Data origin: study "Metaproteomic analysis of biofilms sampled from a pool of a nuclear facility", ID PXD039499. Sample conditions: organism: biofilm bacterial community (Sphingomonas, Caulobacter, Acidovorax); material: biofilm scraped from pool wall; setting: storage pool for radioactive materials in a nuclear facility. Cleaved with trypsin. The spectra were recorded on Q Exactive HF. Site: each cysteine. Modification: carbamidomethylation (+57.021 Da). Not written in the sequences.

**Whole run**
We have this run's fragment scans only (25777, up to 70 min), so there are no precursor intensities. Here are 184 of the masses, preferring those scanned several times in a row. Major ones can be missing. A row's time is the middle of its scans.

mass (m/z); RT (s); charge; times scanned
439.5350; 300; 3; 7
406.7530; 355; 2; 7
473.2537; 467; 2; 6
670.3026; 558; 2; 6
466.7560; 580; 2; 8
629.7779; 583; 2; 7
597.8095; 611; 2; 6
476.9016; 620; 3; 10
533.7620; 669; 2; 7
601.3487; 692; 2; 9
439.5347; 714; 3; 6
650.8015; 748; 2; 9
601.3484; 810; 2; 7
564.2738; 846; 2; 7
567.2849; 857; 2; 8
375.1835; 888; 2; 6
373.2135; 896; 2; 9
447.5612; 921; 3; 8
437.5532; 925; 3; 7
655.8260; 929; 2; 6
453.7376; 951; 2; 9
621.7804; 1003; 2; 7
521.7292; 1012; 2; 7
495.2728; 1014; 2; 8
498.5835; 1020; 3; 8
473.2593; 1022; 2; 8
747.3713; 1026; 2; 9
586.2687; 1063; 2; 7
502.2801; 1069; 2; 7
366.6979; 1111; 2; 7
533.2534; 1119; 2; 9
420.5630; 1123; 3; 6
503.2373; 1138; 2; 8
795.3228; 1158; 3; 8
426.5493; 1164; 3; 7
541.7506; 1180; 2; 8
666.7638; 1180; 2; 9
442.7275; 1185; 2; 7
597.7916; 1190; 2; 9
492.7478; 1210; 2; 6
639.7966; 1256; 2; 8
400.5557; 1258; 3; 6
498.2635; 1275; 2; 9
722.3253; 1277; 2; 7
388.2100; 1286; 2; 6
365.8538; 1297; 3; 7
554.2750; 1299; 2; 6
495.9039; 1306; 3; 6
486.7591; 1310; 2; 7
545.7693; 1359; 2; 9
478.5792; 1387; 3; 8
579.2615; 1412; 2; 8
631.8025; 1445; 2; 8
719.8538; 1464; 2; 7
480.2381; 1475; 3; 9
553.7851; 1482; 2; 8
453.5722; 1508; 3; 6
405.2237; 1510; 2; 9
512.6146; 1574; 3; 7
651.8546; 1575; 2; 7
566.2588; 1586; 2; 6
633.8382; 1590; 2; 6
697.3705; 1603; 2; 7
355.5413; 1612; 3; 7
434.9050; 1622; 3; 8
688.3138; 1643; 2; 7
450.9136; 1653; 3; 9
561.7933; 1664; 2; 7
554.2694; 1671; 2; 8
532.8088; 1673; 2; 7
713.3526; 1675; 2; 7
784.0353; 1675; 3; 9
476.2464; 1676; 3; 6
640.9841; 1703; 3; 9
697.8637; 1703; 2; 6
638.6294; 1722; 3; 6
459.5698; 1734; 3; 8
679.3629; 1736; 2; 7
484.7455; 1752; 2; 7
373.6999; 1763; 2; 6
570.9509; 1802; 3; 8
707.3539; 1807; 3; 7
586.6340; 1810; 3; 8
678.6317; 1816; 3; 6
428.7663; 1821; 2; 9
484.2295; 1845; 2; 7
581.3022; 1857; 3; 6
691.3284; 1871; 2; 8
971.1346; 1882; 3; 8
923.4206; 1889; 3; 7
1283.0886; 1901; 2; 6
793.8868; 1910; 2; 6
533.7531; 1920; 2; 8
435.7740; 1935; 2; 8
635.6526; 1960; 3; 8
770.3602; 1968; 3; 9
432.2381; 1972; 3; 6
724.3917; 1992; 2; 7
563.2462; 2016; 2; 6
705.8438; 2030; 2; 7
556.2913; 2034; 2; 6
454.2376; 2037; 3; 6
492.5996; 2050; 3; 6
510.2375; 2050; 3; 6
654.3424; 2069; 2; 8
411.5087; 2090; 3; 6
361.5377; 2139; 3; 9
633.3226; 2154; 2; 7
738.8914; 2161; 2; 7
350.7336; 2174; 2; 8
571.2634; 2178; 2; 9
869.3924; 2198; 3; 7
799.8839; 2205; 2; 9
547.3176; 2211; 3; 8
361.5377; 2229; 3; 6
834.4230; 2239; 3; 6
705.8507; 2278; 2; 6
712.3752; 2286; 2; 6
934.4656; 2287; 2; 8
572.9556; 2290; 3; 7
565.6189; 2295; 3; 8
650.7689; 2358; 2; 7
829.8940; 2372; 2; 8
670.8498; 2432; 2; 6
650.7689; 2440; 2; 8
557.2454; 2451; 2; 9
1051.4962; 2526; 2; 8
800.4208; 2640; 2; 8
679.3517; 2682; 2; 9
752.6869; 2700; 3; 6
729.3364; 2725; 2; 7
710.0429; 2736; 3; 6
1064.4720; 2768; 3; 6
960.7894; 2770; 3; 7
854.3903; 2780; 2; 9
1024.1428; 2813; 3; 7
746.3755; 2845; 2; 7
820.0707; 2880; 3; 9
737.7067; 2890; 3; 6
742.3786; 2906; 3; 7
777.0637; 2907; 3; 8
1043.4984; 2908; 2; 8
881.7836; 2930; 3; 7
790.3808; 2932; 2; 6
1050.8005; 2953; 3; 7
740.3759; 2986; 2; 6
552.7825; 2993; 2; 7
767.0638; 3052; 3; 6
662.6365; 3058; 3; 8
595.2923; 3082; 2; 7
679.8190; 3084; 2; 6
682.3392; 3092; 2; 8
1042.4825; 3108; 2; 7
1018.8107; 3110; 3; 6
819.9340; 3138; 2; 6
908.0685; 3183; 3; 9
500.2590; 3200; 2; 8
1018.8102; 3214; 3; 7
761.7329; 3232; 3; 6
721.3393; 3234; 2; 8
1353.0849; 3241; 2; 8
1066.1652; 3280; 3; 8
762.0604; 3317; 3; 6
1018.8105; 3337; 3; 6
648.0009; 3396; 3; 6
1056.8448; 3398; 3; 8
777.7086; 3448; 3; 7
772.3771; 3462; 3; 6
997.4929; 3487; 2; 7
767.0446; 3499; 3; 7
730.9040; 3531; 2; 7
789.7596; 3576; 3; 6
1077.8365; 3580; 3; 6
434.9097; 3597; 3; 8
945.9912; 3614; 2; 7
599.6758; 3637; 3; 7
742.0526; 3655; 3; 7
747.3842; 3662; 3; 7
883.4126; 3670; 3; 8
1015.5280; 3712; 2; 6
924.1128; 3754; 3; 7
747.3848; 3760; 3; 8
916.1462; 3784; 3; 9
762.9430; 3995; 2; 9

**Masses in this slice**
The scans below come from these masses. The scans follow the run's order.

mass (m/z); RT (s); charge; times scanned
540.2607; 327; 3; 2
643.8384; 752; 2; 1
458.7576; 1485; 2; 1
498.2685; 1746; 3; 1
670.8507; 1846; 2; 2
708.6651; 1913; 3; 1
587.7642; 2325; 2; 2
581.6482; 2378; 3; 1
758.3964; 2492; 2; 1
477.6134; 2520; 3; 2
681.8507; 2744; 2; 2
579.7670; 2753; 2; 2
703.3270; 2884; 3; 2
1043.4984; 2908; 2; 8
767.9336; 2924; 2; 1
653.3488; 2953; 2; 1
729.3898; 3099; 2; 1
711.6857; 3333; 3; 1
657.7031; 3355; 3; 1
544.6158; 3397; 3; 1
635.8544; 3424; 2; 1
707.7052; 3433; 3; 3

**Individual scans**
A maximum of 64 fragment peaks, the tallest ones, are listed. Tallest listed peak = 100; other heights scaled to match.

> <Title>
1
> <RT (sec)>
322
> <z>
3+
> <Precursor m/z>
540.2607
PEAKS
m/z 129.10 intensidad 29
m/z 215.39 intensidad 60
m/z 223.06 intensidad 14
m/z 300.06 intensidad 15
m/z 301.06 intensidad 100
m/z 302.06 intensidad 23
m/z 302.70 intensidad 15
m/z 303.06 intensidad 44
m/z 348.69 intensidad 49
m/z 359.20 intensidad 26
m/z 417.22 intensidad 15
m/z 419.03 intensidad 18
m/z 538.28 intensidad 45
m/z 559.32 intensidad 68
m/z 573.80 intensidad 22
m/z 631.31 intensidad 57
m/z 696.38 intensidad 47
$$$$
Suggested sequence: NDKDAGGQHHSIPSR
Posterior probability: 0.99
Assignments:
359.20	y3
559.32	y5
696.38	y6
348.69	y6++
417.22	y7++
538.28	y10++
573.80	y11++
631.31	y12++

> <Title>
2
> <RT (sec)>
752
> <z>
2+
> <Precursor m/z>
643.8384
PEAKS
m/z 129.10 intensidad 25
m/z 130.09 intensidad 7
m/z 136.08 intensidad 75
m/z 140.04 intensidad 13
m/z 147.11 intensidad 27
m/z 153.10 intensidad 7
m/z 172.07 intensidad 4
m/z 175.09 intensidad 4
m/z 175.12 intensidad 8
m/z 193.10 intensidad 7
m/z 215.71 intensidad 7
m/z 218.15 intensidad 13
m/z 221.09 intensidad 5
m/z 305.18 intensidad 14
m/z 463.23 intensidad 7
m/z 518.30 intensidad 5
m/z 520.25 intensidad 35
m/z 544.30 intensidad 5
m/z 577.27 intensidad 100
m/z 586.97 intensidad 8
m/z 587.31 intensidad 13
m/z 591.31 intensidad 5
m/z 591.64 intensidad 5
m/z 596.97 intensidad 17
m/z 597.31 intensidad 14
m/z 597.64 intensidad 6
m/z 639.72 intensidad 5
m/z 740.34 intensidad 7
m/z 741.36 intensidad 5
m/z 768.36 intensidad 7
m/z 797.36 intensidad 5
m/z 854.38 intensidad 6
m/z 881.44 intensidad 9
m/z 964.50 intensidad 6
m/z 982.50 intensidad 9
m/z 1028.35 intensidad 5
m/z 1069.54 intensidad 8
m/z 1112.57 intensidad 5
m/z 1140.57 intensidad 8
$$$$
Suggested sequence: AENARPELTSAK
Posterior probability: 0.90
Assignments:
147.11	y1
218.15	y2
305.18	y3
768.36	b7
881.44	b8
982.50	b9
1069.54	b10
1140.57	b11
129.10	y1-H2O
130.09	y1-NH3
964.50	b9-H2O
1112.57	a11

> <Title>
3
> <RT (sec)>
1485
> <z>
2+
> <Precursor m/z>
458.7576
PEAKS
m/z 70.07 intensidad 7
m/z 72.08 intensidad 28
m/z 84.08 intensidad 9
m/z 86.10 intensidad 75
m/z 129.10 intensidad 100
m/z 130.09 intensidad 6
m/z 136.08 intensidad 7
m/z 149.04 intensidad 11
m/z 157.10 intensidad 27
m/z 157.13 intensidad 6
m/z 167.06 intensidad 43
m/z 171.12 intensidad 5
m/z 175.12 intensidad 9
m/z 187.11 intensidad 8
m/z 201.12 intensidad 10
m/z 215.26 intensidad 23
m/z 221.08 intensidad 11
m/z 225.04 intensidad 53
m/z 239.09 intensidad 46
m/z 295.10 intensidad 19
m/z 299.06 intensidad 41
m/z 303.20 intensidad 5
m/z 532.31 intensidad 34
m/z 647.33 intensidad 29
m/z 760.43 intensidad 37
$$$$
Suggested sequence: GVLDTQGVK
Posterior probability: 0.85
Assignments:
303.20	y3
532.31	y5
647.33	y6
760.43	y7
157.10	b2
130.09	y1-NH3
129.10	a2
72.08	imm V
84.08	imm K-NH3
86.10	imm L/I

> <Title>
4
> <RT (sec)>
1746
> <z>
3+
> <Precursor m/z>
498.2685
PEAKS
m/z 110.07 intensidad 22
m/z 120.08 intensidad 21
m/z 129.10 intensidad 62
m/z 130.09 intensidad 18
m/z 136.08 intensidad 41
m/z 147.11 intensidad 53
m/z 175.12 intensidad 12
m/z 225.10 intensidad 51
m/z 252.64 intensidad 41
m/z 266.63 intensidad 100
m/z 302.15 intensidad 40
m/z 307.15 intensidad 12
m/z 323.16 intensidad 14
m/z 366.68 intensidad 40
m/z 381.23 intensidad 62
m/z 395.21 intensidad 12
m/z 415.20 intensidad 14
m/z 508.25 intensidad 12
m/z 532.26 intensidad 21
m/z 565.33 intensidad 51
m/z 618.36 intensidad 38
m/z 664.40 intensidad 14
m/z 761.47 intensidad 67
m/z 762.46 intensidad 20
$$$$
Suggested sequence: SHGIHAEPVTFGLK
Posterior probability: 0.99
Assignments:
147.11	y1
565.33	y5
664.40	y6
761.47	y7
381.23	y7++
225.10	b2
395.21	b4
532.26	b5
266.63	b5++
302.15	b6++
366.68	b7++
415.20	b8++
129.10	y1-H2O
130.09	y1-NH3
110.07	imm H
120.08	imm F

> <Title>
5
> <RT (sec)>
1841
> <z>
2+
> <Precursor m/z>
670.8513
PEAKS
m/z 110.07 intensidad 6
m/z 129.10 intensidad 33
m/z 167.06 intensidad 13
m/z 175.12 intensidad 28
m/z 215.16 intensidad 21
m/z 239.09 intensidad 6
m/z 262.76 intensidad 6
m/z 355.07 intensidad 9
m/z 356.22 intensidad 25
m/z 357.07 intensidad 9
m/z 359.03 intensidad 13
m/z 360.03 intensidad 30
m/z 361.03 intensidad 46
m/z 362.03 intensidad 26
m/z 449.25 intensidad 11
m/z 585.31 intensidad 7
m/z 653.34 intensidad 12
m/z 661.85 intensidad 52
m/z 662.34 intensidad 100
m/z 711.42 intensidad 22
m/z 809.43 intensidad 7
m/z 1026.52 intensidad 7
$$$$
Suggested sequence: unknown

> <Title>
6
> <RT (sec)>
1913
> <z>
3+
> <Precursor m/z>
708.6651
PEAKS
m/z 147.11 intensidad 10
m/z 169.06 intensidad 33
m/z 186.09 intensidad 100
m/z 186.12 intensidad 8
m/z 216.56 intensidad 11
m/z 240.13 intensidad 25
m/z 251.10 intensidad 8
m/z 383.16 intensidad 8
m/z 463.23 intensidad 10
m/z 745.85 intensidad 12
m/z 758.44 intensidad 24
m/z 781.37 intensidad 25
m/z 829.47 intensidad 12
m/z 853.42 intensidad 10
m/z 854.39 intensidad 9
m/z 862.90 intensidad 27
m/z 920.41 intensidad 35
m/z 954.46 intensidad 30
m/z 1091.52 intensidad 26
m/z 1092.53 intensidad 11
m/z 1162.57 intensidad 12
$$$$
Suggested sequence: ANVDYAEAQAHTAYGVCGVK
Posterior probability: 0.99
Assignments:
147.11	y1
463.23	y4
853.42	y8
954.46	y9
1091.52	y10
1162.57	y11
745.85	y14++
781.37	y15++
862.90	y16++
920.41	y17++
186.09	b2
854.39	y16-NH3++
169.06	b2-NH3
383.16	b4-NH3

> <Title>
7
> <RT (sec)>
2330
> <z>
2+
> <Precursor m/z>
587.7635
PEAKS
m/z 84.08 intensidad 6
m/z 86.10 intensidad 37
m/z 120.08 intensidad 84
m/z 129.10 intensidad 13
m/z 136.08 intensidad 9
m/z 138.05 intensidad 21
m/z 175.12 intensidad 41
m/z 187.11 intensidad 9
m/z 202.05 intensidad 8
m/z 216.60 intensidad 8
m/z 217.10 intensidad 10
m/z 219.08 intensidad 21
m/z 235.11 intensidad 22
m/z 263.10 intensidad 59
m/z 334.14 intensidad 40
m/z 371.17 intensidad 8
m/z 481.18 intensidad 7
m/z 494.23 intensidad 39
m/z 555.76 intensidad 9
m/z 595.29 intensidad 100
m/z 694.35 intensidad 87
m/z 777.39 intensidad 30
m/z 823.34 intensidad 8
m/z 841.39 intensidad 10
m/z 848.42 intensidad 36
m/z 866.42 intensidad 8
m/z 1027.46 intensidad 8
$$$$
Suggested sequence: FDAM[Oxidation]VTGFDR
Posterior probability: 0.99
Assignments:
175.12	y1
494.23	y4
595.29	y5
694.35	y6
841.39	y7
1027.46	y9
263.10	b2
334.14	b3
481.18	b4
777.39	y7-CH4SO
848.42	y8-CH4SO
235.11	a2
555.76	parent-CH4SO++
219.08	int. AM[Oxidation]
120.08	imm F

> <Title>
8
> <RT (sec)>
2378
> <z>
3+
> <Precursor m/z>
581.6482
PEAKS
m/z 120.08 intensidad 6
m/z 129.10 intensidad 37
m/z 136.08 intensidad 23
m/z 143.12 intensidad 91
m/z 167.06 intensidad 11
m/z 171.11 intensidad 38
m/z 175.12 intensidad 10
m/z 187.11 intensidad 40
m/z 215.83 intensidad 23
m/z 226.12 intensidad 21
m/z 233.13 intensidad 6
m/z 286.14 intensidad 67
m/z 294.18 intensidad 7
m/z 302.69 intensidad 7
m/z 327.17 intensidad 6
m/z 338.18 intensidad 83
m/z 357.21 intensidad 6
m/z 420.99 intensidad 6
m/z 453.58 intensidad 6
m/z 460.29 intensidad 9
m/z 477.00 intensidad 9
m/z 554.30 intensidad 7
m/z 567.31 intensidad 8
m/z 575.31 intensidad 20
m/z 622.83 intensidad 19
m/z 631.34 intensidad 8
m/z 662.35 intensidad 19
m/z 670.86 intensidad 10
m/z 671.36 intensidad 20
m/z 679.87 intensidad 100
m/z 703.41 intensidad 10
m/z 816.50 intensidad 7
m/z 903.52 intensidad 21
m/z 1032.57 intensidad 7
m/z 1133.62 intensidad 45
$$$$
Suggested sequence: GIDVPQTESLKDTIAR
Posterior probability: 0.99
Assignments:
175.12	y1
460.29	y4
575.31	y5
703.41	y6
816.50	y7
903.52	y8
1032.57	y9
1133.62	y10
567.31	y10++
631.34	y11++
679.87	y12++
171.11	b2
286.14	b3
622.83	y11-NH3++
670.86	y12-H2O++
671.36	y12-NH3++
143.12	a2
226.12	int. PQ
327.17	int. PQT
357.21	int. LKD

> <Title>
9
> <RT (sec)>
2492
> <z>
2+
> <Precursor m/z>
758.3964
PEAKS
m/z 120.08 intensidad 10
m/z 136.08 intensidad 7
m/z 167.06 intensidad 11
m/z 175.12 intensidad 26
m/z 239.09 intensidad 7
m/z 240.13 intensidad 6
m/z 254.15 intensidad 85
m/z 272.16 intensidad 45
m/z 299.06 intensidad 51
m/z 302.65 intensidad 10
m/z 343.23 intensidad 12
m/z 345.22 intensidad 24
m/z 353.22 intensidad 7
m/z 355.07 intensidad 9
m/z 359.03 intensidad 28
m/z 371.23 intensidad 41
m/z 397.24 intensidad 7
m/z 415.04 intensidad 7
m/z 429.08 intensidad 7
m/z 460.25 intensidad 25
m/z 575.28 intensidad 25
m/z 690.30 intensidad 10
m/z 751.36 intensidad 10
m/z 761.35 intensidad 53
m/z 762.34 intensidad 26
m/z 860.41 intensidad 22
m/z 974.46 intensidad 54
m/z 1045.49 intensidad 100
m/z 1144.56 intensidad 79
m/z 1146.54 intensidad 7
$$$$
Suggested sequence: ASLVVANVADDDAVR at M+1
Posterior probability: 0.99
Assignments:
175.12	y1
345.22	y3
460.25	y4
575.28	y5
690.30	y6
761.35	y7
860.41	y8
974.46	y9
1045.49	y10
1144.56	y11
272.16	b3
371.23	b4
254.15	b3-H2O
353.22	b4-H2O
343.23	a4

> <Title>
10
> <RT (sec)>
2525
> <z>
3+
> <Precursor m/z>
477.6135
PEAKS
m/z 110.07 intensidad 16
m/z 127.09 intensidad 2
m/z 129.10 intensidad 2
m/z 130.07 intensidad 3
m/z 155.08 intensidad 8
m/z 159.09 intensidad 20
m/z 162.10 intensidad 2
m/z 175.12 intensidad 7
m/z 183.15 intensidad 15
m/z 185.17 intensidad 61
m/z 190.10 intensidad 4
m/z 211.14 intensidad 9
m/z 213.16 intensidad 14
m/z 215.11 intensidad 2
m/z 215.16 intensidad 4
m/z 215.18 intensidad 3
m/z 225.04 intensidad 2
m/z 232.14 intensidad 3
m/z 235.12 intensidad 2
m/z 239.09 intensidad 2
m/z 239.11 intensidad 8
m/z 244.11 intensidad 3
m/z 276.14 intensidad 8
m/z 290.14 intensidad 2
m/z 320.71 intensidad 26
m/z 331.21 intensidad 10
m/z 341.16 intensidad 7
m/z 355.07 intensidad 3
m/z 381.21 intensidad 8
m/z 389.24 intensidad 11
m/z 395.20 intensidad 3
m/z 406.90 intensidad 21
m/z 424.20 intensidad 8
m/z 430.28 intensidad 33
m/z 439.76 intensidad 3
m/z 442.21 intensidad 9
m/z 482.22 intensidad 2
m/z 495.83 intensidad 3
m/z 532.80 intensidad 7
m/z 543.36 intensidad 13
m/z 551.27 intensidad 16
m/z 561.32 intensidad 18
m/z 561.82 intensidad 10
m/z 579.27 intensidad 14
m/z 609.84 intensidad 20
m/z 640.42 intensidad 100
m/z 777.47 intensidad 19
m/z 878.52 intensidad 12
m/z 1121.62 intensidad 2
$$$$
Suggested sequence: LVPGWTHPIVVGR
Posterior probability: 0.99
Assignments:
175.12	y1
232.14	y2
331.21	y3
430.28	y4
543.36	y5
640.42	y6
320.71	y6++
777.47	y7
389.24	y7++
878.52	y8
439.76	y8++
532.80	y9++
1121.62	y10
609.84	y11++
406.90	y11+++
213.16	b2
215.11	y2-NH3
185.17	a2
127.09	int. PG-CO
155.08	int. PG
183.15	int. PI-CO
211.14	int. PI
235.12	int. HP
239.11	int. TH
244.11	int. GW
341.16	int. PGW
442.21	int. PGWT
482.22	int. GWTH
579.27	int. PGWTH
110.07	imm H
159.09	imm W

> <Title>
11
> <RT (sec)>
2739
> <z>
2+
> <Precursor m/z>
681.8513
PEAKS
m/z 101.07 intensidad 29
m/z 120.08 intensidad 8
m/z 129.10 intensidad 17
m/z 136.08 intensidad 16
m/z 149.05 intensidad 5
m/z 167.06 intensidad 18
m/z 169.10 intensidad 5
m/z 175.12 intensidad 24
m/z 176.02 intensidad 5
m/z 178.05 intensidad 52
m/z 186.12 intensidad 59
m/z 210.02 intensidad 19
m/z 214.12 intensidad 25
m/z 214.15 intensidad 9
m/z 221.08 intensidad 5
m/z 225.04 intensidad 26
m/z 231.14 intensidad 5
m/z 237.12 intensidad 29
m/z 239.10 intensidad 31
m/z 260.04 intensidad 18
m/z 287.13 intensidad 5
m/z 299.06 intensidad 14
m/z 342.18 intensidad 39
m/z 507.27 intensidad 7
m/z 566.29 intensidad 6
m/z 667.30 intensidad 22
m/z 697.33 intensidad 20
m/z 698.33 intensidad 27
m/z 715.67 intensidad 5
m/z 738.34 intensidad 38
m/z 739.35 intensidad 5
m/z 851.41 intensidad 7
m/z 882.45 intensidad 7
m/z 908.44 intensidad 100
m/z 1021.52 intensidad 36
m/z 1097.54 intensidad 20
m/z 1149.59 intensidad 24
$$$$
Suggested sequence: NVQIGLACGFAGR
Posterior probability: 0.99
Assignments:
175.12	y1
507.27	y5
667.30	y6
738.34	y7
851.41	y8
908.44	y9
1021.52	y10
1149.59	y11
214.12	b2
342.18	b3
186.12	a2
101.07	imm Q
120.08	imm F

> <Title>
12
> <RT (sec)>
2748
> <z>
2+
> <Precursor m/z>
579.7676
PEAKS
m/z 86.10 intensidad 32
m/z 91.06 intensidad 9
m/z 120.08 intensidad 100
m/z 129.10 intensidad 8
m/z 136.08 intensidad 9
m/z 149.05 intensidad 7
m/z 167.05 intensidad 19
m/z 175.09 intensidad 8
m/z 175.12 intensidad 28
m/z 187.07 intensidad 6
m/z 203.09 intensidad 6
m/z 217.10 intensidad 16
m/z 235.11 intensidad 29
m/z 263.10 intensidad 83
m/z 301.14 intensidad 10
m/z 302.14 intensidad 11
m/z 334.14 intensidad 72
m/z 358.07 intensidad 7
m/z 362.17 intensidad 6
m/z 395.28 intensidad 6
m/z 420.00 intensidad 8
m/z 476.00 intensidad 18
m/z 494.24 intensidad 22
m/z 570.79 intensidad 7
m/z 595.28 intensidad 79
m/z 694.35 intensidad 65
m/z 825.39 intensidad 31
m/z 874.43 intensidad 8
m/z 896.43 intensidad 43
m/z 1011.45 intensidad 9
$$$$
Compared with scan 7, this peptide measures about 15.99 Da lighter. The peaks in common include that scan's b2, b3, y1, y4, y5 and y6. Moved by the same mass: that scan's y7 to 825.39, y9 to 1011.45.
Suggested sequence: FDAMVTGFDR
Posterior probability: 0.99
Assignments:
175.12	y1
494.24	y4
595.28	y5
694.35	y6
825.39	y7
896.43	y8
1011.45	y9
263.10	b2
334.14	b3
235.11	a2
175.09	int. AM-CO
187.07	int. DA
203.09	int. AM
120.08	imm F

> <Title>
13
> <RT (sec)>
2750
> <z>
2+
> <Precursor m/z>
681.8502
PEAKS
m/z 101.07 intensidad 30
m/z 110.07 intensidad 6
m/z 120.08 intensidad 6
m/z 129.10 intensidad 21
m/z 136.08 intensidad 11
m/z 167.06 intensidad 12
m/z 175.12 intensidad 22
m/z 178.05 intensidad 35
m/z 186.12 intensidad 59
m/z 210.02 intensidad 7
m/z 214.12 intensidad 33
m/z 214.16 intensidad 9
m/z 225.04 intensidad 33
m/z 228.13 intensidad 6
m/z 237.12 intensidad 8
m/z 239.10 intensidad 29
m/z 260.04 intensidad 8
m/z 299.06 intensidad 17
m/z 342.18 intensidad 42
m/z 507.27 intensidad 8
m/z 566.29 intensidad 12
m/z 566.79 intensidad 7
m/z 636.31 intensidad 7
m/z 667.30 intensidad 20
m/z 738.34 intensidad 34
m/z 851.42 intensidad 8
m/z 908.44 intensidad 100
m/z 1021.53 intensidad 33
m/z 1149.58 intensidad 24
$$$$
Same precursor as scan 11 and at about the same time. Shared peaks include that scan's y1, y5, y6, y7, y8, y9, y10 and y11.
Suggested sequence: NVQIGLACGFAGR
Posterior probability: 0.99
Assignments:
175.12	y1
507.27	y5
667.30	y6
738.34	y7
851.42	y8
908.44	y9
1021.53	y10
1149.58	y11
214.12	b2
342.18	b3
566.79	y11-NH3++
186.12	a2
228.13	int. VQ
101.07	imm Q
120.08	imm F

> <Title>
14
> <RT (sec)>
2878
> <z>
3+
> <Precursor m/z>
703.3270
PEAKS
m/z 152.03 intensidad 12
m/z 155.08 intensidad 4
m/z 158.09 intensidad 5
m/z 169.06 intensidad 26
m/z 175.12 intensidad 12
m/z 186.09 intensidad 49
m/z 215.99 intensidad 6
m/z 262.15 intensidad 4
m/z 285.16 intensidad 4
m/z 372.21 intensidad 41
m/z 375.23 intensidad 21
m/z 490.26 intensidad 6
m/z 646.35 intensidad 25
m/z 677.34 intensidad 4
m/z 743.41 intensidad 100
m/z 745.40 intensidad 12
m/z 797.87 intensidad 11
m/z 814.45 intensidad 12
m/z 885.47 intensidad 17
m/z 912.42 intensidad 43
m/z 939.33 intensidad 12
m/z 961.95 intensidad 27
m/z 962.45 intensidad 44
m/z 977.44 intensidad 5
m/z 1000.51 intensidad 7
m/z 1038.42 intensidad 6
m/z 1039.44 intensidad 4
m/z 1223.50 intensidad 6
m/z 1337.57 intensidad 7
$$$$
Suggested sequence: GQVGGDVNVEMDAAPGVDLSR with a sodium ion in place of a proton (+21.982 Da) (unlocalised)
Posterior probability: 0.90
Assignments:
175.12	y1
262.15	y2
375.23	y3
490.26	y4
646.35	y6
743.41	y7
372.21	y7++
814.45	y8
885.47	y9
1000.51	y10
797.87	y15++
912.42	y18++
961.95	y19++
186.09	b2
285.16	b3
977.44	b10
1223.50	b12
169.06	b2-NH3
158.09	a2
155.08	int. PG
962.45	y19++ M+1

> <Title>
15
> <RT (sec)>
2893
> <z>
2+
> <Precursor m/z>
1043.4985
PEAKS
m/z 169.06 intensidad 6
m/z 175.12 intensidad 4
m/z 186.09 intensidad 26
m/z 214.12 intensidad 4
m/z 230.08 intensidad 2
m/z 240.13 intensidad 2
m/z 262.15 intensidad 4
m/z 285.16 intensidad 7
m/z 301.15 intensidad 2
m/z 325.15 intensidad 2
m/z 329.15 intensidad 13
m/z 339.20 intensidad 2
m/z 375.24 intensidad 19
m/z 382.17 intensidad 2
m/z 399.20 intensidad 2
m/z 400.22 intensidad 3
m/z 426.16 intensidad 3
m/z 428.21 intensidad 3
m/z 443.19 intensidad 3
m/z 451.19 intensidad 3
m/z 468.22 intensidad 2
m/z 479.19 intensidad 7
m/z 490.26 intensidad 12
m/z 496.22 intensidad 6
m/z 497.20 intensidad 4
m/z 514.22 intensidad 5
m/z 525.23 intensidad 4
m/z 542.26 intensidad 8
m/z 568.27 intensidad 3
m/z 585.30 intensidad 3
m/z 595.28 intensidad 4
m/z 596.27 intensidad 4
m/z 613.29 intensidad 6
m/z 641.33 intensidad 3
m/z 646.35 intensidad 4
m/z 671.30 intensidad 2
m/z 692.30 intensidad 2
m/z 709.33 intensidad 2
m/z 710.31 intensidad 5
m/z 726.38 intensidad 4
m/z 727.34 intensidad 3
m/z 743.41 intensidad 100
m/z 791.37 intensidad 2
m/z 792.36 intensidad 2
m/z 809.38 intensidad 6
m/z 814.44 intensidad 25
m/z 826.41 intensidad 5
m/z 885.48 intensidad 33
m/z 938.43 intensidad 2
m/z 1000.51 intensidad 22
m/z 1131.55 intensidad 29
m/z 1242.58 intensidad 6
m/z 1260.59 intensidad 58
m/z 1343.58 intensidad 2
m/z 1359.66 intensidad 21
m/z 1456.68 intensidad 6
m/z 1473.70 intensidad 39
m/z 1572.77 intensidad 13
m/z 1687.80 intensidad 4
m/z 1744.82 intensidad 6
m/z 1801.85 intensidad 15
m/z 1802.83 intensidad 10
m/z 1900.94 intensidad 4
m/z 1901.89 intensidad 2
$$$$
Relative to scan 14, the neutral mass is about 21.98 Da lighter. Recurring here: that scan's y2, y3, y4, y6, y7, y8, y9 and y10.
Suggested sequence: GQVGGDVNVEMDAAPGVDLSR
Posterior probability: 0.99
Assignments:
175.12	y1
262.15	y2
375.24	y3
490.26	y4
646.35	y6
743.41	y7
814.44	y8
885.48	y9
1000.51	y10
1131.55	y11
1260.59	y12
1359.66	y13
1473.70	y14
1572.77	y15
1687.80	y16
1744.82	y17
1801.85	y18
186.09	b2
285.16	b3
399.20	b5
514.22	b6
613.29	b7
727.34	b8
826.41	b9
1343.58	b14
726.38	y7-NH3
1242.58	y12-H2O
1456.68	y14-NH3
169.06	b2-NH3
325.15	b4-NH3
382.17	b5-NH3
496.22	b6-H2O
497.20	b6-NH3
595.28	b7-H2O
596.27	b7-NH3
709.33	b8-H2O
710.31	b8-NH3
809.38	b9-NH3
938.43	b10-NH3
585.30	a7
214.12	int. VN
230.08	int. GGD
240.13	int. AAP
329.15	int. DVN
428.21	int. DVNV

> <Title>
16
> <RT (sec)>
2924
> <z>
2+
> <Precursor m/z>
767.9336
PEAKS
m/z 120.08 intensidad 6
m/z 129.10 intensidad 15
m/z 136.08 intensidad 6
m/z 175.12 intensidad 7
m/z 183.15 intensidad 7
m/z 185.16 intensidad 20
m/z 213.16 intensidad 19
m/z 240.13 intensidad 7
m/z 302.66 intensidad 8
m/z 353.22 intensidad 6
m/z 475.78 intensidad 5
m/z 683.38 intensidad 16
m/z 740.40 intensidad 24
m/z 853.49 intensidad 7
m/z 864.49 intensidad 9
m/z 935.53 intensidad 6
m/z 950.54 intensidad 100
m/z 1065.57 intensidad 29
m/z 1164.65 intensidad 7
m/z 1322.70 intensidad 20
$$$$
Suggested sequence: IVGTVDPLGPSNPLR
Posterior probability: 0.99
Assignments:
175.12	y1
683.38	y6
740.40	y7
853.49	y8
950.54	y9
475.78	y9++
1065.57	y10
1164.65	y11
1322.70	y13
213.16	b2
353.22	b4-H2O
185.16	a2

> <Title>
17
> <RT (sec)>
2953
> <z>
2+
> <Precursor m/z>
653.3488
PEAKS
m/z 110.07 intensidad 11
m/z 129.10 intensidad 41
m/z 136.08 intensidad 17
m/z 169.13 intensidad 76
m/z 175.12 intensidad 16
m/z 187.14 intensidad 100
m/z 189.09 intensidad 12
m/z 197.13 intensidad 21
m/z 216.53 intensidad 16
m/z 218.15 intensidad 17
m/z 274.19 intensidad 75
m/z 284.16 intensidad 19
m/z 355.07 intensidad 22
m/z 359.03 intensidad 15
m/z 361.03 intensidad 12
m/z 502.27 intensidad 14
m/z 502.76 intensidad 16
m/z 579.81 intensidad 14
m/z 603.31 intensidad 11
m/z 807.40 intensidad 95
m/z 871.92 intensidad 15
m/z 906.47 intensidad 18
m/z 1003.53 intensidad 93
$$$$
Suggested sequence: STIPVGFVDDVR at M+1
Posterior probability: 0.99
Assignments:
175.12	y1
274.19	y2
603.31	y5
807.40	y7
906.47	y8
1003.53	y9
502.27	y9++
189.09	b2
284.16	b3-H2O
169.13	int. PV-CO
197.13	int. PV

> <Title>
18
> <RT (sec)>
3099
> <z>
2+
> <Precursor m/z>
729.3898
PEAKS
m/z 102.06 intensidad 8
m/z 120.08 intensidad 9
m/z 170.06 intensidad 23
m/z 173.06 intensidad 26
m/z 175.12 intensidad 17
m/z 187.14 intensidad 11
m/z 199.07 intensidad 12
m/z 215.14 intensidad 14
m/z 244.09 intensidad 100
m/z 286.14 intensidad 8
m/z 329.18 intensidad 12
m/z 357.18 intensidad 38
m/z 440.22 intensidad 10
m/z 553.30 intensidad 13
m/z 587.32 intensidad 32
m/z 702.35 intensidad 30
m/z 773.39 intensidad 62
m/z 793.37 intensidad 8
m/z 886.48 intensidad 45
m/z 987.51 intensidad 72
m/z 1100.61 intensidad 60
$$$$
Suggested sequence: DGAILTIADVNQAR at M+1
Posterior probability: 0.99
Assignments:
175.12	y1
587.32	y5
702.35	y6
773.39	y7
886.48	y8
987.51	y9
1100.61	y10
173.06	b2
244.09	b3
357.18	b4
553.30	b6-H2O
329.18	a4
187.14	int. LT-CO
215.14	int. LT
286.14	int. ADV

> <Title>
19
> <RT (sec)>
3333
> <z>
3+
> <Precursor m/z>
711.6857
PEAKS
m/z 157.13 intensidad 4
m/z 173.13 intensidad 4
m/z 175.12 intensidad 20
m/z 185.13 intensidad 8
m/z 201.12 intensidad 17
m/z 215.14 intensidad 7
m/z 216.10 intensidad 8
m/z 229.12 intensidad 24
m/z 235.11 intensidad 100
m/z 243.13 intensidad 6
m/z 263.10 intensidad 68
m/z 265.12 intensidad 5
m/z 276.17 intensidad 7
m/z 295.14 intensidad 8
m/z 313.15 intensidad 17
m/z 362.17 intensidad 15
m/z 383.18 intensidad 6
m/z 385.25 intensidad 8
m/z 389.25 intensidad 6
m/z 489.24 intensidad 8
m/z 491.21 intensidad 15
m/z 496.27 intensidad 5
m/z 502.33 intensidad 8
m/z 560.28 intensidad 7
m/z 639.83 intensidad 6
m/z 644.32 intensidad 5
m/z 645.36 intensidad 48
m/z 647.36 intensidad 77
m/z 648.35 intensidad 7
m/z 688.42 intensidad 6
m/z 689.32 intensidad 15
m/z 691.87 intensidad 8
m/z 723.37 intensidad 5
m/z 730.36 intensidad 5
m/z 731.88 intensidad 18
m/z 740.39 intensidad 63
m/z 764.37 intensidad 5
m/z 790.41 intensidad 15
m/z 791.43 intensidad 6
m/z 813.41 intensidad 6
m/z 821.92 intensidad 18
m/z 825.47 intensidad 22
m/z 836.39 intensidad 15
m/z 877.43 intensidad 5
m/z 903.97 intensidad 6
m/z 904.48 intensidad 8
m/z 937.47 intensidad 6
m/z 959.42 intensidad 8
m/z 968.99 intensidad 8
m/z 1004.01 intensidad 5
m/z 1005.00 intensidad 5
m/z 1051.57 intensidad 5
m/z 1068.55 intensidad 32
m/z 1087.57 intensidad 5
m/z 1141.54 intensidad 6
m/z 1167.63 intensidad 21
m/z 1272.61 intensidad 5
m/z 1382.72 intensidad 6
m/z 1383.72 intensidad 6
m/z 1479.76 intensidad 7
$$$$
Suggested sequence: DFVEYPSQVNEHWLLTR
Posterior probability: 0.99
Assignments:
175.12	y1
276.17	y2
389.25	y3
502.33	y4
688.42	y5
825.47	y6
1068.55	y8
1167.63	y9
648.35	y10++
1382.72	y11
691.87	y11++
1479.76	y12
740.39	y12++
821.92	y13++
263.10	b2
362.17	b3
491.21	b4
639.83	y10-NH3++
731.88	y12-NH3++
813.41	y13-NH3++
877.43	y14-H2O++
235.11	a2
201.12	int. VE-CO
215.14	int. LT
216.10	int. SQ
229.12	int. VE
295.14	int. PSQ-H2O
313.15	int. PSQ
1383.72	y11 M+1

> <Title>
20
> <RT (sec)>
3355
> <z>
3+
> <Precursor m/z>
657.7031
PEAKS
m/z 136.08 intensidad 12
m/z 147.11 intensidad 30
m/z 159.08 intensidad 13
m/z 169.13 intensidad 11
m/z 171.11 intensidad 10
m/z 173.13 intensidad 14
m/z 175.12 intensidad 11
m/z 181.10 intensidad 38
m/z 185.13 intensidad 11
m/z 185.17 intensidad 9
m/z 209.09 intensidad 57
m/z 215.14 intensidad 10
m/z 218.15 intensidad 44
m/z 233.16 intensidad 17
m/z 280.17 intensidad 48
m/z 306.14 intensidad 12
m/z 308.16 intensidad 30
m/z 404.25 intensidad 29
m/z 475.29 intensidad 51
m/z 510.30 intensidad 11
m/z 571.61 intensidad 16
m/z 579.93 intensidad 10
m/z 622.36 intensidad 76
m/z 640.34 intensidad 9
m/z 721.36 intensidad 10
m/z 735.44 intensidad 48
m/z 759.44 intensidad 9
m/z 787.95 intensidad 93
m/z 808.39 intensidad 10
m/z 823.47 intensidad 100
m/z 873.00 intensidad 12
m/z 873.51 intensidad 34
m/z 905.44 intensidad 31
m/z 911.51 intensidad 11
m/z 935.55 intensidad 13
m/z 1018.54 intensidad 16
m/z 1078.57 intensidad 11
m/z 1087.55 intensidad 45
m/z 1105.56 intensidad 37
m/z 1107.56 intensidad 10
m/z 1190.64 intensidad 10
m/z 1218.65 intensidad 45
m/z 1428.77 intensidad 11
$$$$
Suggested sequence: EPVAGERPSISLLFASVAK
Posterior probability: 0.99
Assignments:
147.11	y1
218.15	y2
404.25	y4
475.29	y5
622.36	y6
735.44	y7
935.55	y9
759.44	y14++
787.95	y15++
823.47	y16++
873.00	y17++
209.09	b2-H2O
308.16	b3-H2O
721.36	b7-H2O
905.44	b9-H2O
1018.54	b10-H2O
1105.56	b11-H2O
1218.65	b12-H2O
159.08	int. AS
171.11	int. VA
306.14	int. FAS

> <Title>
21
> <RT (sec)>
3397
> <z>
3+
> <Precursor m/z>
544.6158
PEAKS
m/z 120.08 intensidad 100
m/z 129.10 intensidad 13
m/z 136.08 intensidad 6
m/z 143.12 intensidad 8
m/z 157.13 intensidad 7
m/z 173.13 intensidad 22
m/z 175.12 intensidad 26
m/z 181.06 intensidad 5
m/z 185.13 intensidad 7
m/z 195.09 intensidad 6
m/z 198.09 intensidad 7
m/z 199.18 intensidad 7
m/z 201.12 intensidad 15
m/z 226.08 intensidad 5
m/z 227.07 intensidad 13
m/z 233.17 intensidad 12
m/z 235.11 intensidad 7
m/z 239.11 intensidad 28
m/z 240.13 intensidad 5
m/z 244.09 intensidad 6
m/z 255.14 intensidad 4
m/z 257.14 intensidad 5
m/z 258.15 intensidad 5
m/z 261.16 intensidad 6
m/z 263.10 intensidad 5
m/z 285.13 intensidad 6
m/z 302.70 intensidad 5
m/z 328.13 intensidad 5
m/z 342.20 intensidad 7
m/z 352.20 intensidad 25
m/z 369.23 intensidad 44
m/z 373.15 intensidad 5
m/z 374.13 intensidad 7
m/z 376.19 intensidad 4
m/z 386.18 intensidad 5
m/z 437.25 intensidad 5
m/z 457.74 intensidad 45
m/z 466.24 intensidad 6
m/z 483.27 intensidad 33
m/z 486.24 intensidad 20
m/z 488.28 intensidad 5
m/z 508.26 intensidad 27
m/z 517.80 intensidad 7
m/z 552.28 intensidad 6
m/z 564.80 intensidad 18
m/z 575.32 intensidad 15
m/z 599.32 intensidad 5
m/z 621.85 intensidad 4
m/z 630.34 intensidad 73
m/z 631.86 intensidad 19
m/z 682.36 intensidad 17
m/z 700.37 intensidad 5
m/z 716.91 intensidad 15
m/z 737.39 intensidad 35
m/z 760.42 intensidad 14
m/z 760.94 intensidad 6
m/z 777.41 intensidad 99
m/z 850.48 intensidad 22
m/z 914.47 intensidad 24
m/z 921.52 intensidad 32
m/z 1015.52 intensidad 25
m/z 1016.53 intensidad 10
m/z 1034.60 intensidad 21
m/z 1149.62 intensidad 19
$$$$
Suggested sequence: QDFLITHFFNPPR
Posterior probability: 0.99
Assignments:
175.12	y1
369.23	y3
483.27	y4
630.34	y5
777.41	y6
914.47	y7
457.74	y7++
1015.52	y8
508.26	y8++
564.80	y9++
244.09	b2
255.14	y2-NH3
352.20	y3-NH3
466.24	y4-NH3
226.08	b2-H2O
227.07	b2-NH3
373.15	b3-H2O
374.13	b3-NH3
486.24	b4-H2O
599.32	b5-H2O
700.37	b6-H2O
233.17	int. FL-CO
235.11	int. DF-CO
239.11	int. TH
257.14	int. HF-CO
261.16	int. FL
263.10	int. DF
285.13	int. HF
376.19	int. DFL
120.08	imm F

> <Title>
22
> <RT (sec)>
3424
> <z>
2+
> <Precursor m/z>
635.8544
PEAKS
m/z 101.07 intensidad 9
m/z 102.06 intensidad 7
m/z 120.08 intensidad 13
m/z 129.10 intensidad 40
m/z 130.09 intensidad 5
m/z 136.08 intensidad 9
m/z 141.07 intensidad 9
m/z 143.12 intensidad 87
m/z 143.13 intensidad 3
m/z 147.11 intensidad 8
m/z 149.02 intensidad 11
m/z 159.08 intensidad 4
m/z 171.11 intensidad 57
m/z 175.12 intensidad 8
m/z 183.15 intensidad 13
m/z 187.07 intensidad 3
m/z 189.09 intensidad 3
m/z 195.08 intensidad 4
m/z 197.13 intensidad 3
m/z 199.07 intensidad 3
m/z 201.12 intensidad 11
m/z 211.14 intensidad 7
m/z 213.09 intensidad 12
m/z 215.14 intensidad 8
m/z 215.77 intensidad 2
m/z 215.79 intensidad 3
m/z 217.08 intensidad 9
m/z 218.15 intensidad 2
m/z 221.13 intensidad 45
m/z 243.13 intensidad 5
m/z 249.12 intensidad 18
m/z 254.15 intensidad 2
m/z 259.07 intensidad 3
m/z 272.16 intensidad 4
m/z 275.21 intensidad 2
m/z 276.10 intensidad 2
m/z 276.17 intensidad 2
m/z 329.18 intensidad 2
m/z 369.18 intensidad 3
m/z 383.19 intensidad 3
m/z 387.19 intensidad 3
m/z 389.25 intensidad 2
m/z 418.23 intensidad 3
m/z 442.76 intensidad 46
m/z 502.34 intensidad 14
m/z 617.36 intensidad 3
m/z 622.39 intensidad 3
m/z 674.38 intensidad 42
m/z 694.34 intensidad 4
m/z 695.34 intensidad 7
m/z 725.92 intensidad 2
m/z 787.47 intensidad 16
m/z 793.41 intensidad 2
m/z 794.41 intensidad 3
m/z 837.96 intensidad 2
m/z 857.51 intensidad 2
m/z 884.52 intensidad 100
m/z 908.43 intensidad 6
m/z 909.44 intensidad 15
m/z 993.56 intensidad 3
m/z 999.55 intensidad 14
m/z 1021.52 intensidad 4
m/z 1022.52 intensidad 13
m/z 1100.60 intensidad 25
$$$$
Suggested sequence: AVTDPLGDLLTR
Posterior probability: 0.99
Assignments:
175.12	y1
276.17	y2
389.25	y3
502.34	y4
674.38	y6
787.47	y7
884.52	y8
442.76	y8++
999.55	y9
1100.60	y10
171.11	b2
272.16	b3
387.19	b4
329.18	y6-NH3++
254.15	b3-H2O
369.18	b4-H2O
143.12	a2
183.15	int. PL-CO
189.09	int. TD-CO
197.13	int. LT-H2O
199.07	int. TD-H2O
201.12	int. VT
211.14	int. PL
213.09	int. DP
215.14	int. LT
217.08	int. TD
383.19	int. DPLG

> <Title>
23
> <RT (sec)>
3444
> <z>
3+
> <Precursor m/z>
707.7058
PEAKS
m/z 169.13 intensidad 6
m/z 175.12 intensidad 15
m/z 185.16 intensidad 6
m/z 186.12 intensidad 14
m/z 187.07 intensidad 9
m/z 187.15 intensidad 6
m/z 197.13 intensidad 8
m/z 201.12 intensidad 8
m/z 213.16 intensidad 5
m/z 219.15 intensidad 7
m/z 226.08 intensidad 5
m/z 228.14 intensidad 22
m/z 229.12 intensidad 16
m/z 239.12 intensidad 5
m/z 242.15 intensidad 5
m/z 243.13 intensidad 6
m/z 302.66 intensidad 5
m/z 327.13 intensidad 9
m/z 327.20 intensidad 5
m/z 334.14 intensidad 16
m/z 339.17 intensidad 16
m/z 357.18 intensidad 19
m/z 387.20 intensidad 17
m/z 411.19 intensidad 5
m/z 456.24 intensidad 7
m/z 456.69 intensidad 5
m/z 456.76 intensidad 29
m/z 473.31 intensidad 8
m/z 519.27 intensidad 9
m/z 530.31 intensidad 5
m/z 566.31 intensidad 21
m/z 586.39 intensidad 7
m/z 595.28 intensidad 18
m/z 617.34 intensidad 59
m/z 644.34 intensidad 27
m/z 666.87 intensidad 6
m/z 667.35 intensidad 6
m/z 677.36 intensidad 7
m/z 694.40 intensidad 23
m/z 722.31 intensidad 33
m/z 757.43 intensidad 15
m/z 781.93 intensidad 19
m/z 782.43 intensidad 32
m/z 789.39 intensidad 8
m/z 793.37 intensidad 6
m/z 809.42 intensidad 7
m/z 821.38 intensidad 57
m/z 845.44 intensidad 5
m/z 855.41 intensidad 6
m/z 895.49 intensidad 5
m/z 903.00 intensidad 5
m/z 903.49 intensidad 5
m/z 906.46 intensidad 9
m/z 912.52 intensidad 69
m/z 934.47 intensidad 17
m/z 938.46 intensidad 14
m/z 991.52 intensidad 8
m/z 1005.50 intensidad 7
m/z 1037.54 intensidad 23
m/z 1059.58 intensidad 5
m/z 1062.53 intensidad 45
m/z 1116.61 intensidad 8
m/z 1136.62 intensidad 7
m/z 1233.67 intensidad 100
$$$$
Suggested sequence: DRYSAEVLAGFPNDIGGLVK
Posterior probability: 0.90
Assignments:
473.31	y5
586.39	y6
912.52	y9
456.76	y9++
1059.58	y10
1116.61	y11
722.31	b6
821.38	b7
411.19	b7++
934.47	b8
1005.50	b9
1062.53	b10
938.46	b18++
895.49	y9-NH3
906.46	a8
228.14	int. IGG
242.15	int. LAG
327.13	int. PND
327.20	int. GGLV

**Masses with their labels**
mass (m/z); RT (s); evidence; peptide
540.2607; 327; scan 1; NDKDAGGQHHSIPSR
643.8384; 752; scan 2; AENARPELTSAK
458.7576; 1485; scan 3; GVLDTQGVK
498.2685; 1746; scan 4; SHGIHAEPVTFGLK
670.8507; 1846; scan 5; unknown
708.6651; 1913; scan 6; ANVDYAEAQAHTAYGVCGVK
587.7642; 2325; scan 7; FDAM[Oxidation]VTGFDR
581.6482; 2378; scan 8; GIDVPQTESLKDTIAR
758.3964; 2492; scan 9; ASLVVANVADDDAVR at M+1
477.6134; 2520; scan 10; LVPGWTHPIVVGR
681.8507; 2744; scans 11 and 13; NVQIGLACGFAGR
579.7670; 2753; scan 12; FDAMVTGFDR
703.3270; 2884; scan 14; GQVGGDVNVEMDAAPGVDLSR + a sodium ion in place of a proton (+21.982 Da) (site open)
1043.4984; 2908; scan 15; GQVGGDVNVEMDAAPGVDLSR
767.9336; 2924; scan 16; IVGTVDPLGPSNPLR
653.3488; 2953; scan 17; STIPVGFVDDVR at M+1
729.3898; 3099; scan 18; DGAILTIADVNQAR at M+1
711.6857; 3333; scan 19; DFVEYPSQVNEHWLLTR
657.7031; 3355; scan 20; EPVAGERPSISLLFASVAK
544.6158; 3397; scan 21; QDFLITHFFNPPR
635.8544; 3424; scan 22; AVTDPLGDLLTR
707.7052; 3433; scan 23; DRYSAEVLAGFPNDIGGLVK